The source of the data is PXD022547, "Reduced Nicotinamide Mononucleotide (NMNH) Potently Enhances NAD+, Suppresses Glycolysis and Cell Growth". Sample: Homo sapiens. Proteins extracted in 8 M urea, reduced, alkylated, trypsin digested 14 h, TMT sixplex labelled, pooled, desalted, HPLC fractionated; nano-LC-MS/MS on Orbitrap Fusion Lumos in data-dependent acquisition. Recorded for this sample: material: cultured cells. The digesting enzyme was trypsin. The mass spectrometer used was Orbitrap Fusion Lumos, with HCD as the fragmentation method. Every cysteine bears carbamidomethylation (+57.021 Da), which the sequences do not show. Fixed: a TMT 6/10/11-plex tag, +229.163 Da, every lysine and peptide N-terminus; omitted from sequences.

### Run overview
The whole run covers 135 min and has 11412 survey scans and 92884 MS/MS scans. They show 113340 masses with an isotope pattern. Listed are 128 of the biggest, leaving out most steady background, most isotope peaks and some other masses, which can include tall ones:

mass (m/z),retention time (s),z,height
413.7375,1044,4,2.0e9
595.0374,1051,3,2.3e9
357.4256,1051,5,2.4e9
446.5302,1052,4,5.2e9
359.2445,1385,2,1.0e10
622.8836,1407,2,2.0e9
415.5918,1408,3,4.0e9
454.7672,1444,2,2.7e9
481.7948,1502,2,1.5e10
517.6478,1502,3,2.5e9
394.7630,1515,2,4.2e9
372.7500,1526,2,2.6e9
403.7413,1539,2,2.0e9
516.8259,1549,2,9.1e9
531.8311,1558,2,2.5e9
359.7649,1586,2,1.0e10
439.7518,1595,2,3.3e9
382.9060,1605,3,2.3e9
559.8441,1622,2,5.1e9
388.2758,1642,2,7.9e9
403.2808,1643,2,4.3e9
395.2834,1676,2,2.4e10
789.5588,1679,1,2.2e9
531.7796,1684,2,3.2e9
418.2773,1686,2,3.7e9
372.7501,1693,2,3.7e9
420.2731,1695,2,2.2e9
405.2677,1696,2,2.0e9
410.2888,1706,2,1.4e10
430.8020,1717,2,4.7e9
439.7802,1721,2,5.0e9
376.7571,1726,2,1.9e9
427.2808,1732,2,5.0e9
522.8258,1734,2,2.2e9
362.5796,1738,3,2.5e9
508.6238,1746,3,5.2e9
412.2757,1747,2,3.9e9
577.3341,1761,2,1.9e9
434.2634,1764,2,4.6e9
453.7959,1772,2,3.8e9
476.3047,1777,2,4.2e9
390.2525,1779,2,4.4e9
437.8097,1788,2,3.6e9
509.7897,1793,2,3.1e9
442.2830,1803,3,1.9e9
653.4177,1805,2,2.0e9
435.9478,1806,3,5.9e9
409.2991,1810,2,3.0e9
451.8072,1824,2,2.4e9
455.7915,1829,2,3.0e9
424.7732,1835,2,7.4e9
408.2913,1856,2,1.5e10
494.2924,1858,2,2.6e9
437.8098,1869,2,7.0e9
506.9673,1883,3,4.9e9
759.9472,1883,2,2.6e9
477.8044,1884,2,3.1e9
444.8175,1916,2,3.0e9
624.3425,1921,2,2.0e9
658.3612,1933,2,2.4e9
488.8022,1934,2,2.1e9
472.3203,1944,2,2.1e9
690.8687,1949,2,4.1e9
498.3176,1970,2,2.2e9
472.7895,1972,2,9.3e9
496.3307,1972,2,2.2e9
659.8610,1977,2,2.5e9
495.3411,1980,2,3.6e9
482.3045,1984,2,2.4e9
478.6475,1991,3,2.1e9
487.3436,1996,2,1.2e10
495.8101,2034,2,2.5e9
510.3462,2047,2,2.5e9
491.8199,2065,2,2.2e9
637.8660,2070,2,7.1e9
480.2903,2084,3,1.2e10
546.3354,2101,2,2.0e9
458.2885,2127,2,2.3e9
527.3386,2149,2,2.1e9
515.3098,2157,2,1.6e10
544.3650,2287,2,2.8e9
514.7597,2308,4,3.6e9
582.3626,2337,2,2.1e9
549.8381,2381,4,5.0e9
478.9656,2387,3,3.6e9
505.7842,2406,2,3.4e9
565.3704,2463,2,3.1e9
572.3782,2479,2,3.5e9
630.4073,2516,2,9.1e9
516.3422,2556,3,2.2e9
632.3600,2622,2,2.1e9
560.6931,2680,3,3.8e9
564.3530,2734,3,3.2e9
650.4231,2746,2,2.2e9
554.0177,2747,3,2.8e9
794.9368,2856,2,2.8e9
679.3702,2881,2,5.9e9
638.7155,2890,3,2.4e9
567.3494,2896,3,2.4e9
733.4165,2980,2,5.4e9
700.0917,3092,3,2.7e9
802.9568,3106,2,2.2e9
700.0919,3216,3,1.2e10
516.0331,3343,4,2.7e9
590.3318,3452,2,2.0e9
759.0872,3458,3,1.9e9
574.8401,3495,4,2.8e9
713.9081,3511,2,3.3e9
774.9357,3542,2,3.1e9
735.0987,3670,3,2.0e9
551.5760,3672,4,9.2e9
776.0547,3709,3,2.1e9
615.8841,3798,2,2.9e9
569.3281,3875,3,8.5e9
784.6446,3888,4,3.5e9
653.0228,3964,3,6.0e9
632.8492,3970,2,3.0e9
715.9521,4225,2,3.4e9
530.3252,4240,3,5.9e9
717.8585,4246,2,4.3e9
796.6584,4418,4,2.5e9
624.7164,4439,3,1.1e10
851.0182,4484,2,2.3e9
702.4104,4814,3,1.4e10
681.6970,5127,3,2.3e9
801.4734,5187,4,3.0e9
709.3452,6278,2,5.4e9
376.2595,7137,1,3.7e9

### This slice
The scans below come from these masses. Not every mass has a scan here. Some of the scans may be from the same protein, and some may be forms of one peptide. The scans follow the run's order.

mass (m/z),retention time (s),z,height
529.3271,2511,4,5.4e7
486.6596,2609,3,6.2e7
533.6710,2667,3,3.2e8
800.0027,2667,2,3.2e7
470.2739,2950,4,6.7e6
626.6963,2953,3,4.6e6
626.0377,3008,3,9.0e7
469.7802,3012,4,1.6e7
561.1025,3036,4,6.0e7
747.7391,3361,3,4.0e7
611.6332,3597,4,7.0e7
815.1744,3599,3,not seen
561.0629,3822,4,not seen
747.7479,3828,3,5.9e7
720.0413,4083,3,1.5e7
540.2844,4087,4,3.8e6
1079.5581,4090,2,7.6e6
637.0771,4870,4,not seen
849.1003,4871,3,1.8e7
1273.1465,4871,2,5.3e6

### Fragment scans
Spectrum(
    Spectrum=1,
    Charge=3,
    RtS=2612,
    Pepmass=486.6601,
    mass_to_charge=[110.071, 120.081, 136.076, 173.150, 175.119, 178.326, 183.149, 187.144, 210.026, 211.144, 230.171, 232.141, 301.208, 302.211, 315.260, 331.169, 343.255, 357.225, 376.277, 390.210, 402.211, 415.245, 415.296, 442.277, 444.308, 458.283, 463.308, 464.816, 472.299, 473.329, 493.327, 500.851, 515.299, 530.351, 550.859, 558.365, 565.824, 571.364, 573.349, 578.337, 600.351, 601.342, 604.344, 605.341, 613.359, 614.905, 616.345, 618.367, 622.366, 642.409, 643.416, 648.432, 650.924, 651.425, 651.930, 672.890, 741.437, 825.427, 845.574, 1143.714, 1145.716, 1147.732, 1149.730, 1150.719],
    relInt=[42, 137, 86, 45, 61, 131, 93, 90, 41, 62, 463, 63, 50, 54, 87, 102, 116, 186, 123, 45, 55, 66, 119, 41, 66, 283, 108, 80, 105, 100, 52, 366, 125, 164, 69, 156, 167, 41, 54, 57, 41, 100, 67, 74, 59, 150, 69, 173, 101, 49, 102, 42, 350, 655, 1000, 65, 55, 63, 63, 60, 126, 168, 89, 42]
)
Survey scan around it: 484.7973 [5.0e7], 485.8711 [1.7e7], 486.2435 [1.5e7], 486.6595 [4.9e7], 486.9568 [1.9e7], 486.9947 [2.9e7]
Peak identities:
376.28  y1 +K
473.33  y2 +P
530.35  y3 +G
444.31  y4 2+ +K
500.85  y5 2+ +L
558.37  y6 2+ +D
343.26  b1 +L
458.28  b2 +D
571.36  b3 +L
464.82  b4 2+ +K
493.33  b5 2+ +G
315.26  a1
230.17  cleaved tag
Proposed peptide: LDLKGPK, tentative, 40%; else LDIKGPK, tentative, 40%; else IDIKGPK, speculative, 20%
I/L variants: identical fragment masses.

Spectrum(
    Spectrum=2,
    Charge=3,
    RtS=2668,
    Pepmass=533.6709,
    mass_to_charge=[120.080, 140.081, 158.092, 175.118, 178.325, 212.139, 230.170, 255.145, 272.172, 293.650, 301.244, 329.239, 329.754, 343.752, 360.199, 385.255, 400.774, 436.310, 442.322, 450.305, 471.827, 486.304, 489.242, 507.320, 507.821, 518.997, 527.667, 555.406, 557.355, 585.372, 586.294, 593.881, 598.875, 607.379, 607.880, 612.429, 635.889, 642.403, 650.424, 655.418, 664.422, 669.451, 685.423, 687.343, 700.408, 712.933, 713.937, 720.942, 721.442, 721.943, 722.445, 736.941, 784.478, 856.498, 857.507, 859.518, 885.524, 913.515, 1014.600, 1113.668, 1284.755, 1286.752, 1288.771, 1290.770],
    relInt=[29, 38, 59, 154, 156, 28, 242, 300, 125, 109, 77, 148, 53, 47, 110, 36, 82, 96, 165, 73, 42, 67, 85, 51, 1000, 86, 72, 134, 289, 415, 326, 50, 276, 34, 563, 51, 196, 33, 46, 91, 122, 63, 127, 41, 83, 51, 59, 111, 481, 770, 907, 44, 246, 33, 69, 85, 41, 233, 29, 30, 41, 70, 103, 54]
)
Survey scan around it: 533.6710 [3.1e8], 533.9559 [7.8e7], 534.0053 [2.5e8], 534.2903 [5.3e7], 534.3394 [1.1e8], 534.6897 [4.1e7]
Peak identities:
175.12  y1 +R
272.17  y2 +P
385.26  y3 +L
486.30  y4 +T
585.37  y5 +V
856.50  y8 +GVD
913.52  y9 +G
635.89  y10 2+ +K
329.24  b1 +V
343.75  b2 2+ +K
400.77  b4 2+ +GG
450.31  b5 2+ +V
507.82  b6 2+ +D
557.36  b7 2+ +V
607.88  b8 2+ +T
664.42  b9 2+ +L
158.09  y1-NH3
255.15  y2-NH3
598.88  b8-H2O 2+
655.42  b9-H2O 2+
301.24  a1
527.67  precursor-H2O 3+
230.17  cleaved tag
Proposed peptide: VKGGVDVTLPR, firm, 99%

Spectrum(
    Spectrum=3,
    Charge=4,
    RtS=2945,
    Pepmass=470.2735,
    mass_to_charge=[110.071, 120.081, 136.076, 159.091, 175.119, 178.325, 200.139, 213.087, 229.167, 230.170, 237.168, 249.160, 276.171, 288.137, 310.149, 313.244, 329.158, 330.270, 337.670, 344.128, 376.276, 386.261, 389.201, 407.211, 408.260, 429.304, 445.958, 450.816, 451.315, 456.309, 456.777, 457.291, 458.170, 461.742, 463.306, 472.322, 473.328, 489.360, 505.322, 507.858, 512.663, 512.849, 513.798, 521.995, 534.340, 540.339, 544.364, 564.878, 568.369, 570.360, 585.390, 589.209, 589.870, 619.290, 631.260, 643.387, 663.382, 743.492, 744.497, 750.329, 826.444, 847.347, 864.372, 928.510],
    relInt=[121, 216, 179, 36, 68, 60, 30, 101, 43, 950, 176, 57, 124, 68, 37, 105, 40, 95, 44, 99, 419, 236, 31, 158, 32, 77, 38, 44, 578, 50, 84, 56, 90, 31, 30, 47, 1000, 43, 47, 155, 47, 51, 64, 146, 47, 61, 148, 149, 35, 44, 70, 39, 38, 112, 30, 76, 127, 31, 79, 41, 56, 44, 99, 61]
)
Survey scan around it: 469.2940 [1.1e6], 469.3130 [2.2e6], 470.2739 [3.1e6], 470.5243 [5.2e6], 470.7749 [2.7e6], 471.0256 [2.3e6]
Peak identities:
376.28  y1 +K
473.33  y2 +P
237.17  y2 2+
544.36  y3 +A
451.32  y4 2+ +K
507.86  y5 2+ +I
564.88  y6 2+ +N
750.33  b4
864.37  b5 +N
847.35  b5-NH3
585.39  int NIK
230.17  cleaved tag
Proposed peptide: M(ox)PEM(ox)NIKAPK, good, 95%

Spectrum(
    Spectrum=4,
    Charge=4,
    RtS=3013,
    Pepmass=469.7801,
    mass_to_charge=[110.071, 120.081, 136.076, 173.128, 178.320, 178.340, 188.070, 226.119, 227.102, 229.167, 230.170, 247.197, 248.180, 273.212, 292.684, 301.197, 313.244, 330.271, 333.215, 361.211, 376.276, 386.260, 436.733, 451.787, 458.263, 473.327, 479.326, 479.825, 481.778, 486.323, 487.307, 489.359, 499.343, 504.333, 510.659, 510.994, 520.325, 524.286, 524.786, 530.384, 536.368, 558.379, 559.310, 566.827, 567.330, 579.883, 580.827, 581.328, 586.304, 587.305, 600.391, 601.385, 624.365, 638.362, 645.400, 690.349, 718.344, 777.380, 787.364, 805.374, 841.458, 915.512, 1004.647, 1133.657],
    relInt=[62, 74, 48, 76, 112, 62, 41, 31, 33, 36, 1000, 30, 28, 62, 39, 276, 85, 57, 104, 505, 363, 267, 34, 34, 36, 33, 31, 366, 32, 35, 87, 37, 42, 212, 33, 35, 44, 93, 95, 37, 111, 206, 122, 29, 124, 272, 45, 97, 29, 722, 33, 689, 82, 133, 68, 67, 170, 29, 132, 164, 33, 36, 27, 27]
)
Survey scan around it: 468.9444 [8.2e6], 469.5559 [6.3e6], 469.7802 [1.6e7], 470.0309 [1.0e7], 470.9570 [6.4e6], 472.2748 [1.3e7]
Peak identities:
376.28  y1 +K
504.33  y2 +Q
601.39  y3 +P
301.20  y3 2+
479.83  y4 2+ +K
536.37  y5 2+ +I
579.88  y6 2+ +S
645.40  y7 2+ +M
361.21  b1 +M
458.26  b2 +P
587.31  b3 +E
718.34  b4 +M
805.37  b5 +S
638.36  b7 2+ +IK
486.32  y2-H2O
487.31  y2-NH3
292.68  y3-NH3 2+
787.36  b5-H2O
333.22  a1
559.31  a3
690.35  a4
777.38  a5
226.12  int PQ
227.10  int PE
558.38  int SIK
915.51  int PEMSIK
230.17  cleaved tag
Proposed peptide: MPEMSIKPQK, firm, 99%

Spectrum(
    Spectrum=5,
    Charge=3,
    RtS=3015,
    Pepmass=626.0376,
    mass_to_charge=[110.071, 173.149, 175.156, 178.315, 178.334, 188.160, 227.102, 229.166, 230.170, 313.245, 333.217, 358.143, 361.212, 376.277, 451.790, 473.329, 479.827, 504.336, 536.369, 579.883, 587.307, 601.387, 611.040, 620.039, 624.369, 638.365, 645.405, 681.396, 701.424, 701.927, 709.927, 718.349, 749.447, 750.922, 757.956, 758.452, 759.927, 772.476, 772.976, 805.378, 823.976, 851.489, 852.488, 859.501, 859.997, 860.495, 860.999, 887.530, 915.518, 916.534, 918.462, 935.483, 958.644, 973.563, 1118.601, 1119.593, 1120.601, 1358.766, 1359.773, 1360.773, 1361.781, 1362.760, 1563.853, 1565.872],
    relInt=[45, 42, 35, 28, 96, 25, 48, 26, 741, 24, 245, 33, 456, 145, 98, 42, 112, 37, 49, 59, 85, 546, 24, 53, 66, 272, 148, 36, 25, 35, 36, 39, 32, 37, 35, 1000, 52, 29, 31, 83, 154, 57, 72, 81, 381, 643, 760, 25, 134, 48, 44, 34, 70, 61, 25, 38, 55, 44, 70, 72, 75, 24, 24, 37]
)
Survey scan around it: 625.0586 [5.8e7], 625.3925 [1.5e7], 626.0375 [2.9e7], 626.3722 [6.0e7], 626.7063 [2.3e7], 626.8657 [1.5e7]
Same neutral mass as scan 4, at another charge and at about the same time. Recurring here: that scan's b7 2+, y1, y2, y3, y4 2+, y5 2+, y6 2+ and y7 2+.
Peak identities:
376.28  y1 +K
504.34  y2 +Q
601.39  y3 +P
958.64  y4 +K
479.83  y4 2+
536.37  y5 2+ +I
579.88  y6 2+ +S
645.41  y7 2+ +M
709.93  y8 2+ +E
758.45  y9 2+ +P
361.21  b1 +M
587.31  b3 +PE
718.35  b4 +M
805.38  b5 +S
918.46  b6 +I
638.37  b7 2+ +K
750.92  b9 2+ +PQ
749.45  y9-H2O 2+
333.22  a1
620.04  precursor-H2O 3+
227.10  int PE
358.14  int PEM
915.52  int PEMSIK
230.17  cleaved tag
Proposed peptide: MPEMSIKPQK, firm, 99%

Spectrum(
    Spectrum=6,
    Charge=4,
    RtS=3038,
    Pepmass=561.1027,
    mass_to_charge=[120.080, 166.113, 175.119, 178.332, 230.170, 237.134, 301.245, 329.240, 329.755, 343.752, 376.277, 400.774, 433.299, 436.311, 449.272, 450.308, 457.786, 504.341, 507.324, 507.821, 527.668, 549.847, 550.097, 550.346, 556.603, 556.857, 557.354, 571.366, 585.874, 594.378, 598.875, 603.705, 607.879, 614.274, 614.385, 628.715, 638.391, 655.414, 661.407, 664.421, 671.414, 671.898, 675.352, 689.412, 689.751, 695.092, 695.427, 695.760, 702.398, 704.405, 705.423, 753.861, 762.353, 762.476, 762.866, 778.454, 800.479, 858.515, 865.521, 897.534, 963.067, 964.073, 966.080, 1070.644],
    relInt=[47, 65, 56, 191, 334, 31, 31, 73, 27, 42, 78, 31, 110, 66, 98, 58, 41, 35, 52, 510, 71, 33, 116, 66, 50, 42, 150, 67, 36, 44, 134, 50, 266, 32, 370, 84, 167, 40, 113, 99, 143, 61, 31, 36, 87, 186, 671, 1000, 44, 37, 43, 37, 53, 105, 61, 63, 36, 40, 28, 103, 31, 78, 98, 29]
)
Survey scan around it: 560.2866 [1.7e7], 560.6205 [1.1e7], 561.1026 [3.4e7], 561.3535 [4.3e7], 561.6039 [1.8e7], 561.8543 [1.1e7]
Against scan 2, the neutral mass is about 642.39 Da heavier. Recurring here: that scan's b1, b2 2+, b4 2+, b5 2+, b6 2+, b7 2+, b8 2+ and b9 2+.
Peak identities:
376.28  y1 +K
433.30  y2 +G
661.41  y4 +VE
457.79  y6 2+ +PR
614.39  y9 2+ +VTL
671.90  y10 2+ +D
778.45  y13 2+ +GGV
638.39  y14 3+ +K
329.24  b1 +V
343.75  b2 2+ +K
400.77  b4 2+ +GG
450.31  b5 2+ +V
507.82  b6 2+ +D
557.35  b7 2+ +V
607.88  b8 2+ +T
664.42  b9 2+ +L
527.67  b11 3+ +PR
603.71  b13 3+ +VE
800.48  y5-NH3
897.53  y6-NH3
449.27  y6-NH3 2+
598.88  b8-H2O 2+
655.41  b9-H2O 2+
301.25  a1
556.60  precursor-H2O 4+
230.17  cleaved tag
556.86  precursor-H2O 4+ isotope
Proposed peptide: VKGGVDVTLPRVEGK, firm, 99%

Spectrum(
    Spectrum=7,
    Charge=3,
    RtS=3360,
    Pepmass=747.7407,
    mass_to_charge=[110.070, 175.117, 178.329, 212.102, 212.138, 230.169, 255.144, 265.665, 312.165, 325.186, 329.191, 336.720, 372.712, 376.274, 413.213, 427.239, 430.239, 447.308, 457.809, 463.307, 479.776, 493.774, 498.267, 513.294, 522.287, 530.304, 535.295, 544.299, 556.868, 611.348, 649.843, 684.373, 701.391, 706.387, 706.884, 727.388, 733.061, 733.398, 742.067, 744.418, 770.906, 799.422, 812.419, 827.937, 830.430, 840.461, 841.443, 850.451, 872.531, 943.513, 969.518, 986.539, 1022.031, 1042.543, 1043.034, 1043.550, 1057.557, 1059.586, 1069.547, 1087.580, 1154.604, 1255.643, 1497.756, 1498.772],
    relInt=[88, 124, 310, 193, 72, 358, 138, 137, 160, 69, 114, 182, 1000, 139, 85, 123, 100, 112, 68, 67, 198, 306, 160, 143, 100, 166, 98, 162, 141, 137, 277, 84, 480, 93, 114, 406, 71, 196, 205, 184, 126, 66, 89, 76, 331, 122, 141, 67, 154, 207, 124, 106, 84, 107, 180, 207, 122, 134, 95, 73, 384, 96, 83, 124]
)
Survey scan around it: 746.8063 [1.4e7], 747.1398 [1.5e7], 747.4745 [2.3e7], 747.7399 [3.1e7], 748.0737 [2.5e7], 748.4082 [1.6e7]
Peak identities:
175.12  y1 +R
329.19  y3 +GP
430.24  y4 +T
701.39  y7 +GTL
830.43  y8 +E
943.51  y9 +L
1057.56  y10 +N
1154.60  y11 +P
1255.64  y12 +T
265.67  b3 2+ +GSR
744.42  b5 +VD
372.71  b5 2+
986.54  b7 +IE
493.77  b7 2+
1087.58  b8 +T
544.30  b8 2+
649.84  b10 2+ +PN
706.39  b11 2+ +L
770.91  b12 2+ +E
799.42  b13 2+ +G
255.14  y2-NH3
312.17  y3-NH3
413.21  y4-NH3
812.42  y8-H2O
513.29  b3-NH3
727.39  b5-NH3
969.52  b7-NH3
535.30  b8-H2O 2+
1059.59  a8
742.07  precursor-NH3 3+
212.10  int PN
325.19  int PNL
230.17  cleaved tag
706.88  b11 2+ isotope
Proposed peptide: GSRVDIETPNLEGTLTGPR, firm, 99%

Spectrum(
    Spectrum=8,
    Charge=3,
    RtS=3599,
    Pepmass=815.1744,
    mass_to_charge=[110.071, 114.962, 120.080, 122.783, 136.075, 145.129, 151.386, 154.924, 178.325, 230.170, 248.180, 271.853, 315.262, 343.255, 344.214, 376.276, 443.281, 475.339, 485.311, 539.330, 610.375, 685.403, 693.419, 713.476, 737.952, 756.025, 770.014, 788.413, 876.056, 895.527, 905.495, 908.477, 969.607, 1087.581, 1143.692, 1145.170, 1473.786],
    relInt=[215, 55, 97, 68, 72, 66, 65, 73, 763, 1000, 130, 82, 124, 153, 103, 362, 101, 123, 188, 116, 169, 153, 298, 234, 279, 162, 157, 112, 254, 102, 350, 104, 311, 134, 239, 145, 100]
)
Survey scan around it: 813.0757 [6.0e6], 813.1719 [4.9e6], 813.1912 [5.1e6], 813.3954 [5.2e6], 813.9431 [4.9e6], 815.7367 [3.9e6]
Peak identities:
376.28  y1 +K
475.34  y2 +V
693.42  y4 +MS
905.50  y6 +PD
737.95  y9 2+ +VKL
343.26  b1 +L
969.61  b5
485.31  b5 2+
713.48  b7 2+ +VK
770.01  b8 2+ +L
876.06  b10 2+ +PD
315.26  a1
230.17  cleaved tag
Proposed peptide: LKGPDVKLPDMSVK, firm, 99%

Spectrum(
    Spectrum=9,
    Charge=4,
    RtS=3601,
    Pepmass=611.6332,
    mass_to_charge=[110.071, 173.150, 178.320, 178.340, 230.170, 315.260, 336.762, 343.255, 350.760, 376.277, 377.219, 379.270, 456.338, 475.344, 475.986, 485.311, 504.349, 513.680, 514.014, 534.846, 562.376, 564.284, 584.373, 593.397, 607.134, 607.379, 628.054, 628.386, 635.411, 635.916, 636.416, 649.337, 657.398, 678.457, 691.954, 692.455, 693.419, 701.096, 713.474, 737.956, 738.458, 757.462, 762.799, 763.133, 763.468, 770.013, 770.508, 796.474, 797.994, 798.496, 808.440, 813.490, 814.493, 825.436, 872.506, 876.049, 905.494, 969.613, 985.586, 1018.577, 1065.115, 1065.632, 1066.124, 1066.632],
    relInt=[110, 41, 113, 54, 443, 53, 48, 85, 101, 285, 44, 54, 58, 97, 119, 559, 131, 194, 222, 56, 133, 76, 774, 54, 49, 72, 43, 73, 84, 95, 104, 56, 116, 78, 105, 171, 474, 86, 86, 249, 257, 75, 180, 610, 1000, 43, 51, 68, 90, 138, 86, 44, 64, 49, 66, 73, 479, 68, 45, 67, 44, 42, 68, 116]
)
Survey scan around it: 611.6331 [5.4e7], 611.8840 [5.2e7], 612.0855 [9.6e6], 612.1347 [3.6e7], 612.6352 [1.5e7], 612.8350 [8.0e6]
Same neutral mass as scan 8, in a different charge state and at about the same time. The peaks in common include scan 8's b7 2+, b8 2+, b10 2+, y1, y2, y4, y6 and y9 2+.
Peak identities:
376.28  y1 +K
475.34  y2 +V
562.38  y3 +S
693.42  y4 +M
808.44  y5 +D
905.49  y6 +P
1018.58  y7 +L
737.96  y9 2+ +VK
872.51  y12 2+ +GPD
701.10  y13 3+ +K
343.26  b1 +L
350.76  b2 2+ +K
379.27  b3 2+ +G
969.61  b5 +PD
485.31  b5 2+
534.85  b6 2+ +V
713.47  b7 2+ +K
475.99  b7 3+
770.01  b8 2+ +L
513.68  b8 3+
876.05  b10 2+ +PD
584.37  b10 3+
628.05  b11 3+ +M
315.26  a1
607.13  precursor-H2O 4+
607.38  precursor-NH3 4+
230.17  cleaved tag
514.01  b8 3+ isotope
628.39  b11 3+ isotope
738.46  y9 2+ isotope
770.51  b8 2+ isotope
Proposed peptide: LKGPDVKLPDMSVK, firm, 99%

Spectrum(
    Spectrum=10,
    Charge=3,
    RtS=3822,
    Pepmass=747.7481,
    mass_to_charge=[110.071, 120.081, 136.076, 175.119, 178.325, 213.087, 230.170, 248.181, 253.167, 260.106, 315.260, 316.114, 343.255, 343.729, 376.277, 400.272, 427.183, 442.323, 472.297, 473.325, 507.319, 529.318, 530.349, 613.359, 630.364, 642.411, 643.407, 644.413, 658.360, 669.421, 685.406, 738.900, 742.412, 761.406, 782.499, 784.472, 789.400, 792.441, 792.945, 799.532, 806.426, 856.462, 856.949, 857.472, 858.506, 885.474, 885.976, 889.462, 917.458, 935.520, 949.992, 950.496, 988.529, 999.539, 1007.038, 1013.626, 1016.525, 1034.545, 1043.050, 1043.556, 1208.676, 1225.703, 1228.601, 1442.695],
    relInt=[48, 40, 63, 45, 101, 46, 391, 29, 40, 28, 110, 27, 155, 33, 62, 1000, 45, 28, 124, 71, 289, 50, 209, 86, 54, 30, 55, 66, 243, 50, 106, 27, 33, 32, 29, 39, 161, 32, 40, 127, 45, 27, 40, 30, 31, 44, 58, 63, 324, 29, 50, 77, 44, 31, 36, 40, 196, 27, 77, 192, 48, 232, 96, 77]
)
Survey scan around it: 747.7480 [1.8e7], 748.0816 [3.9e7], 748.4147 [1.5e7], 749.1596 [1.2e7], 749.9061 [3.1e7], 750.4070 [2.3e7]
Peak identities:
376.28  y1 +K
473.33  y2 +P
530.35  y3 +G
343.73  y4 2+ +R
799.53  y5 +I
400.27  y5 2+
1013.63  y7 +VD
507.32  y7 2+
1225.70  y9 +PD
613.36  y9 2+
792.44  y12 2+ +MQV
885.47  y14 2+ +GE
949.99  y15 2+ +E
343.26  b1 +I
472.30  b2 +E
529.32  b3 +G
658.36  b4 +E
789.40  b5 +M
917.46  b6 +Q
1016.53  b7 +V
1228.60  b9 +PD
1442.70  b11 +VD
669.42  y4-NH3
782.50  y5-NH3
1208.68  y9-NH3
315.26  a1
630.36  a4
761.41  a5
889.46  a6
988.53  a7
213.09  int PD
260.11  int MQ
316.11  int EGE
427.18  int PDVD
230.17  cleaved tag
792.95  y12 2+ isotope
885.98  y14 2+ isotope
950.50  y15 2+ isotope
Proposed peptide: IEGEMQVPDVDIRGPK, firm, 99%

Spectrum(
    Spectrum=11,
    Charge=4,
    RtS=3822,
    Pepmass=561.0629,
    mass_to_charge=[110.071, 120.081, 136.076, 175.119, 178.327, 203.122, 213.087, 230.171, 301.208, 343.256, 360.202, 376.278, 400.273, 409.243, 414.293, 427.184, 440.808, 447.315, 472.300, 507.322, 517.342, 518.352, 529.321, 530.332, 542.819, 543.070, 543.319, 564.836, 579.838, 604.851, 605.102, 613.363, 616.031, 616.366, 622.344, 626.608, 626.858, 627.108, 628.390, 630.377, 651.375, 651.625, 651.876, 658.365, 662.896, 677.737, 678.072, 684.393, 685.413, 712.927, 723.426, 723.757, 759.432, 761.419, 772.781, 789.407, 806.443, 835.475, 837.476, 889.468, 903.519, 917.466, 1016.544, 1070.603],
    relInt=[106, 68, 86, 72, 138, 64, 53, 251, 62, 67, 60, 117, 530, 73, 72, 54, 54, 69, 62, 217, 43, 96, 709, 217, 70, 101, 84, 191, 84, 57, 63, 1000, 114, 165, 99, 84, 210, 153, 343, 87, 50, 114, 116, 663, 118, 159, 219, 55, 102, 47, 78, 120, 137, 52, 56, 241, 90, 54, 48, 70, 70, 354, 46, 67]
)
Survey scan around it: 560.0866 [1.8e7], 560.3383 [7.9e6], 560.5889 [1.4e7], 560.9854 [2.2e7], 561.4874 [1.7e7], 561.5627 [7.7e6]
Same neutral mass as scan 10, at another charge and at about the same time. The peaks in common include scan 10's b4, b5, b6, b7, y1, y5 2+, y7 2+ and y9 2+.
Peak identities:
376.28  y1 +K
400.27  y5 2+
507.32  y7 2+ +VD
564.84  y8 2+ +D
613.36  y9 2+ +P
409.24  y9 3+
662.90  y10 2+ +V
343.26  b1 +I
472.30  b2 +E
529.32  b3 +G
658.37  b4 +E
789.41  b5 +M
917.47  b6 +Q
1016.54  b7 +V
604.85  y9-NH3 2+
889.47  a6
213.09  int PD
427.18  int PDVD
230.17  cleaved tag
Proposed peptide: IEGEMQVPDVDIRGPK, firm, 99%

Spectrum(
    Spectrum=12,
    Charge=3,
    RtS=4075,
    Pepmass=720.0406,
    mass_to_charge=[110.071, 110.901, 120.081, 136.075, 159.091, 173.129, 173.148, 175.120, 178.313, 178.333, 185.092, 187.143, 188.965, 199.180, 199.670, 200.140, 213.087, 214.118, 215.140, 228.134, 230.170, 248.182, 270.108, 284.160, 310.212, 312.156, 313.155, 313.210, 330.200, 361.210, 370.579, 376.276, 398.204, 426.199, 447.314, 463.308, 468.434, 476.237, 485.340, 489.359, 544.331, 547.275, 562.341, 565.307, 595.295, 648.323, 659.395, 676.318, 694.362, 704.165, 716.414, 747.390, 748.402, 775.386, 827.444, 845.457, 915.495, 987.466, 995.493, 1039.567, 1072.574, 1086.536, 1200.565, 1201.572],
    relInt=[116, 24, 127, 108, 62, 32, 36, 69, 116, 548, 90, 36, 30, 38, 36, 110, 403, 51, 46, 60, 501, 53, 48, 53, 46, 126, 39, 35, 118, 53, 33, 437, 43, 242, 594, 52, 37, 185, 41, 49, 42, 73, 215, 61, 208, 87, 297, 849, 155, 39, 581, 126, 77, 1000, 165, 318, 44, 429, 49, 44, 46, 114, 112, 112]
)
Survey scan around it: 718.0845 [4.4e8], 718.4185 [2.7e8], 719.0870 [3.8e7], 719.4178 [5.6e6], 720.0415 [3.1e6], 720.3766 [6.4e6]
Peak identities:
376.28  y1 +K
447.31  y2 +A
562.34  y3 +D
659.40  y4 +P
330.20  y4 2+
716.41  y5 +G
845.46  y6 +E
1072.57  y8 +NI
361.21  b1 +M
476.24  b2 +D
547.28  b3 +A
676.32  b4 +E
775.39  b5 +V
987.47  b7 +PD
1086.54  b8 +V
544.33  y3-H2O
827.44  y6-H2O
648.32  a4
747.39  a5
185.09  int PD-CO
200.14  int NI-CO
213.09  int PD
214.12  int VN
228.13  int NI
270.11  int GPD
312.16  int VPD
426.20  int PDVN
230.17  cleaved tag
Proposed peptide: MDAEVPDVNIEGPDAK, firm, 99%

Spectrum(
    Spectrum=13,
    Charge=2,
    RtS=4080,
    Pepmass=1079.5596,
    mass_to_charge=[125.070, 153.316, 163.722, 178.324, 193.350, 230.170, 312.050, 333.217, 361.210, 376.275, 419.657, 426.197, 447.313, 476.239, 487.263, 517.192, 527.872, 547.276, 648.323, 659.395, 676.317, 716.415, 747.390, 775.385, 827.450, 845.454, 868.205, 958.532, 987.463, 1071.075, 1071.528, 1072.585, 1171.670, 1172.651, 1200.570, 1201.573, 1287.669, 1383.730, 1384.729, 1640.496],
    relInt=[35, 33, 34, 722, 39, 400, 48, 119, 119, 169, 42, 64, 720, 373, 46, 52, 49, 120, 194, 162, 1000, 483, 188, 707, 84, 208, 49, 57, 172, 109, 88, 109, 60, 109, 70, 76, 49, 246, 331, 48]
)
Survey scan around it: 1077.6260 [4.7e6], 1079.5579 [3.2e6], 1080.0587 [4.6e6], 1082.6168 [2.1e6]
The same neutral mass as scan 12, at another charge and at about the same time. The peaks in common include that scan's b5, b7, y1, y2, y4, y5, y6 and y8.
Peak identities:
376.28  y1 +K
447.31  y2 +A
659.40  y4 +PD
716.42  y5 +G
845.45  y6 +E
958.53  y7 +I
1072.59  y8 +N
1383.73  y11 +PDV
361.21  b1 +M
476.24  b2 +D
547.28  b3 +A
676.32  b4 +E
775.39  b5 +V
987.46  b7 +PD
1200.57  b9 +VN
827.45  y6-H2O
333.22  a1
648.32  a4
747.39  a5
426.20  int PDVN
230.17  cleaved tag
1201.57  b9 isotope
1384.73  y11 isotope
Proposed peptide: MDAEVPDVNIEGPDAK, firm, 99%

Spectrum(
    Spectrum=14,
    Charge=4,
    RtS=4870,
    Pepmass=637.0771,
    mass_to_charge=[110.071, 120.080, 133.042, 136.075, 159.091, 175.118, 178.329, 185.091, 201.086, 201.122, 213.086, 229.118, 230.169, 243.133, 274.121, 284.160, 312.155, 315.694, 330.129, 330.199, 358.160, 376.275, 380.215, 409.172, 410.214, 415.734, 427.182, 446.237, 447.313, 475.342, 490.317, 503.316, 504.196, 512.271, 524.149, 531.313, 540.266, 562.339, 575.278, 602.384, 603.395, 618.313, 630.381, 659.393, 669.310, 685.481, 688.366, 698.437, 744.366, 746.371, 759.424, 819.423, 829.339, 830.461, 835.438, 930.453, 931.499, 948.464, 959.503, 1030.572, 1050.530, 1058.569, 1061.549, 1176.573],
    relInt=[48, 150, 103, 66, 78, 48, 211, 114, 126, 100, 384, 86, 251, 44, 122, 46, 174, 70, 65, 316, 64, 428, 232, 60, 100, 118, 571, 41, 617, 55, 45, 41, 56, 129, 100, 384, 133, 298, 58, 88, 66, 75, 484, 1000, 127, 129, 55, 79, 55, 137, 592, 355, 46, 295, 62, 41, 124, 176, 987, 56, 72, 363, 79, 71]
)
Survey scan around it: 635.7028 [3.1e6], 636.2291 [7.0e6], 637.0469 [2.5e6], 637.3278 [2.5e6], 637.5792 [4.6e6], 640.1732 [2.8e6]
Peak identities:
376.28  y1 +K
447.31  y2 +A
562.34  y3 +D
659.39  y4 +P
330.20  y4 2+
819.42  y5 +C
410.21  y5 2+
948.46  y6 +E
1061.55  y7 +L
1176.57  y8 +D
744.37  y11 2+ +PDV
531.31  b3 +GPF
630.38  b4 +V
759.42  b5 +E
830.46  b6 +A
959.50  b7 +E
1058.57  b8 +V
930.45  y6-H2O
503.32  a3
602.38  a4
1030.57  a8
185.09  int PD-CO
201.09  int EA
201.12  int VE-CO
213.09  int PD
229.12  int VE
243.13  int LE
312.16  int VPD
330.13  int EAE
358.16  int DLE
427.18  int PDVD
540.27  int PDVDL
669.31  int PDVDLE
120.08  imm. F
133.04  imm. C(cam)
230.17  cleaved tag
Proposed peptide: GPFVEAEVPDVDLECPDAK, firm, 99%

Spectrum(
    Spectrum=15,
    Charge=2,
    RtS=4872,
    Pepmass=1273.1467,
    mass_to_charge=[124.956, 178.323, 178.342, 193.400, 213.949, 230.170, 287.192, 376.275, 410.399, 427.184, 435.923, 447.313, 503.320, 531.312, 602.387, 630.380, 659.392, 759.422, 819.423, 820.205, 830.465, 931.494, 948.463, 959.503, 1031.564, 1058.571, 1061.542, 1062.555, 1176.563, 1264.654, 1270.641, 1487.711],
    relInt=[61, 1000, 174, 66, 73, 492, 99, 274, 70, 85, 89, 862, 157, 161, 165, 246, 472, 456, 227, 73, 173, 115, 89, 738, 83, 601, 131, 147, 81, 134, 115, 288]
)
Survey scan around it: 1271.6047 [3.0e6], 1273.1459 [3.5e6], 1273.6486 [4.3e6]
Same neutral mass as scan 14, in a different charge state and at about the same time. The peaks in common include that scan's b8, y1, y2, y4, y5, y6, y7 and y8.
Peak identities:
376.28  y1 +K
447.31  y2 +A
659.39  y4 +PD
819.42  y5 +C
948.46  y6 +E
1061.54  y7 +L
1176.56  y8 +D
1487.71  y11 +PDV
287.19  b1 +G
531.31  b3 +PF
630.38  b4 +V
759.42  b5 +E
830.47  b6 +A
959.50  b7 +E
1058.57  b8 +V
1270.64  b10 +PD
503.32  a3
602.39  a4
427.18  int PDVD
230.17  cleaved tag
1062.56  y7 isotope
Proposed peptide: GPFVEAEVPDVDLECPDAK, firm, 99%

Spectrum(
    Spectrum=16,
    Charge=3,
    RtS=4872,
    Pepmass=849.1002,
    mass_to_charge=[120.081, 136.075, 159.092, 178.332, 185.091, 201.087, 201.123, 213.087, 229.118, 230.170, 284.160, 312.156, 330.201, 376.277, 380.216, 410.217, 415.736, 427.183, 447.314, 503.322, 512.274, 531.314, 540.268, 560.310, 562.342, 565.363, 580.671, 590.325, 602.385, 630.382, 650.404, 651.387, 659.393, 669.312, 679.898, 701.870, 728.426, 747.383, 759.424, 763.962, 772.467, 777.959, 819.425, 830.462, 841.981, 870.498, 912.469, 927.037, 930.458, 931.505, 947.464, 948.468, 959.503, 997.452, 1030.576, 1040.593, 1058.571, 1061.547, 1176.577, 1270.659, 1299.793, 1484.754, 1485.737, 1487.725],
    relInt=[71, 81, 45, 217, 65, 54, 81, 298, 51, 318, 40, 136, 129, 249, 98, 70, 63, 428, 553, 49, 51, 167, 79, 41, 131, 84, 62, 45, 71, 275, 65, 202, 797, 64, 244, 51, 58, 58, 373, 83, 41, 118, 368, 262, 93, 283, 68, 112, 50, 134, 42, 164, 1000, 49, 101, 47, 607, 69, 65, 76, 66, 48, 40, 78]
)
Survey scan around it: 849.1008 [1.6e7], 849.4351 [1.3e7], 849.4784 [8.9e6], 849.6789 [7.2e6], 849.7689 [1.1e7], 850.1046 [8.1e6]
Same neutral mass as scan 15, at another charge and at about the same time. The peaks in common include that scan's y1, y2, y4, y5, y6, y7, y8 and y11.
Peak identities:
376.28  y1 +K
447.31  y2 +A
562.34  y3 +D
659.39  y4 +P
330.20  y4 2+
819.43  y5 +C
410.22  y5 2+
948.47  y6 +E
1061.55  y7 +L
1176.58  y8 +D
1487.73  y11 +PDV
531.31  b3 +GPF
630.38  b4 +V
759.42  b5 +E
830.46  b6 +A
959.50  b7 +E
1058.57  b8 +V
1270.66  b10 +PD
1484.75  b12 +VD
930.46  y6-H2O
503.32  a3
602.39  a4
931.51  a7
1030.58  a8
185.09  int PD-CO
201.09  int EA
201.12  int VE-CO
213.09  int PD
229.12  int VE
312.16  int VPD
427.18  int PDVD
540.27  int PDVDL
669.31  int PDVDLE
120.08  imm. F
230.17  cleaved tag
Proposed peptide: GPFVEAEVPDVDLECPDAK, firm, 99%

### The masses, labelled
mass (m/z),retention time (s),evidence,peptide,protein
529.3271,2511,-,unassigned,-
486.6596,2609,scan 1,LDLKGPK (I or L uncertain),AHNAK (or a close relative)
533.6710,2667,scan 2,VKGGVDVTLPR,AHNAK
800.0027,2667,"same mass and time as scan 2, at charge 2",VKGGVDVTLPR,AHNAK
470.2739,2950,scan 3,M(ox)PEM(ox)NIKAPK,AHNAK
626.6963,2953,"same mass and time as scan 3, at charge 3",M(ox)PEM(ox)NIKAPK,AHNAK
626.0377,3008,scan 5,MPEMSIKPQK,AHNAK
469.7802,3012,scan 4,MPEMSIKPQK,AHNAK
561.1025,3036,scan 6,VKGGVDVTLPRVEGK,AHNAK
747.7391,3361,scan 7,GSRVDIETPNLEGTLTGPR,AHNAK
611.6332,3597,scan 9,LKGPDVKLPDMSVK,AHNAK
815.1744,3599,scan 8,LKGPDVKLPDMSVK,AHNAK
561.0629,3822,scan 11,IEGEMQVPDVDIRGPK,AHNAK
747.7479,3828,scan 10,IEGEMQVPDVDIRGPK,AHNAK
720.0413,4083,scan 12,MDAEVPDVNIEGPDAK,AHNAK
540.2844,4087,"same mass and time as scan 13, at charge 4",MDAEVPDVNIEGPDAK,AHNAK
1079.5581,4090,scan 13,MDAEVPDVNIEGPDAK,AHNAK
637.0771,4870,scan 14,GPFVEAEVPDVDLECPDAK,AHNAK
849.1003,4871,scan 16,GPFVEAEVPDVDLECPDAK,AHNAK
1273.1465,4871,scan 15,GPFVEAEVPDVDLECPDAK,AHNAK

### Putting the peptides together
- Scans 1, 2, 3, 4, 5, 6, 7, 8, 9, 10, 11, 12, 13, 14, 15 and 16: 10 peptides of Neuroblast differentiation-associated protein AHNAK (AHNAK, Q09666). These scans cover residues 538-556, 583-597, 680-693, 936-945, 1074-1080, 1092-1107, 1418-1433, 1441-1450 and 1819-1837 of its 5890 residues. 1 of the peptides could also come from a close relative.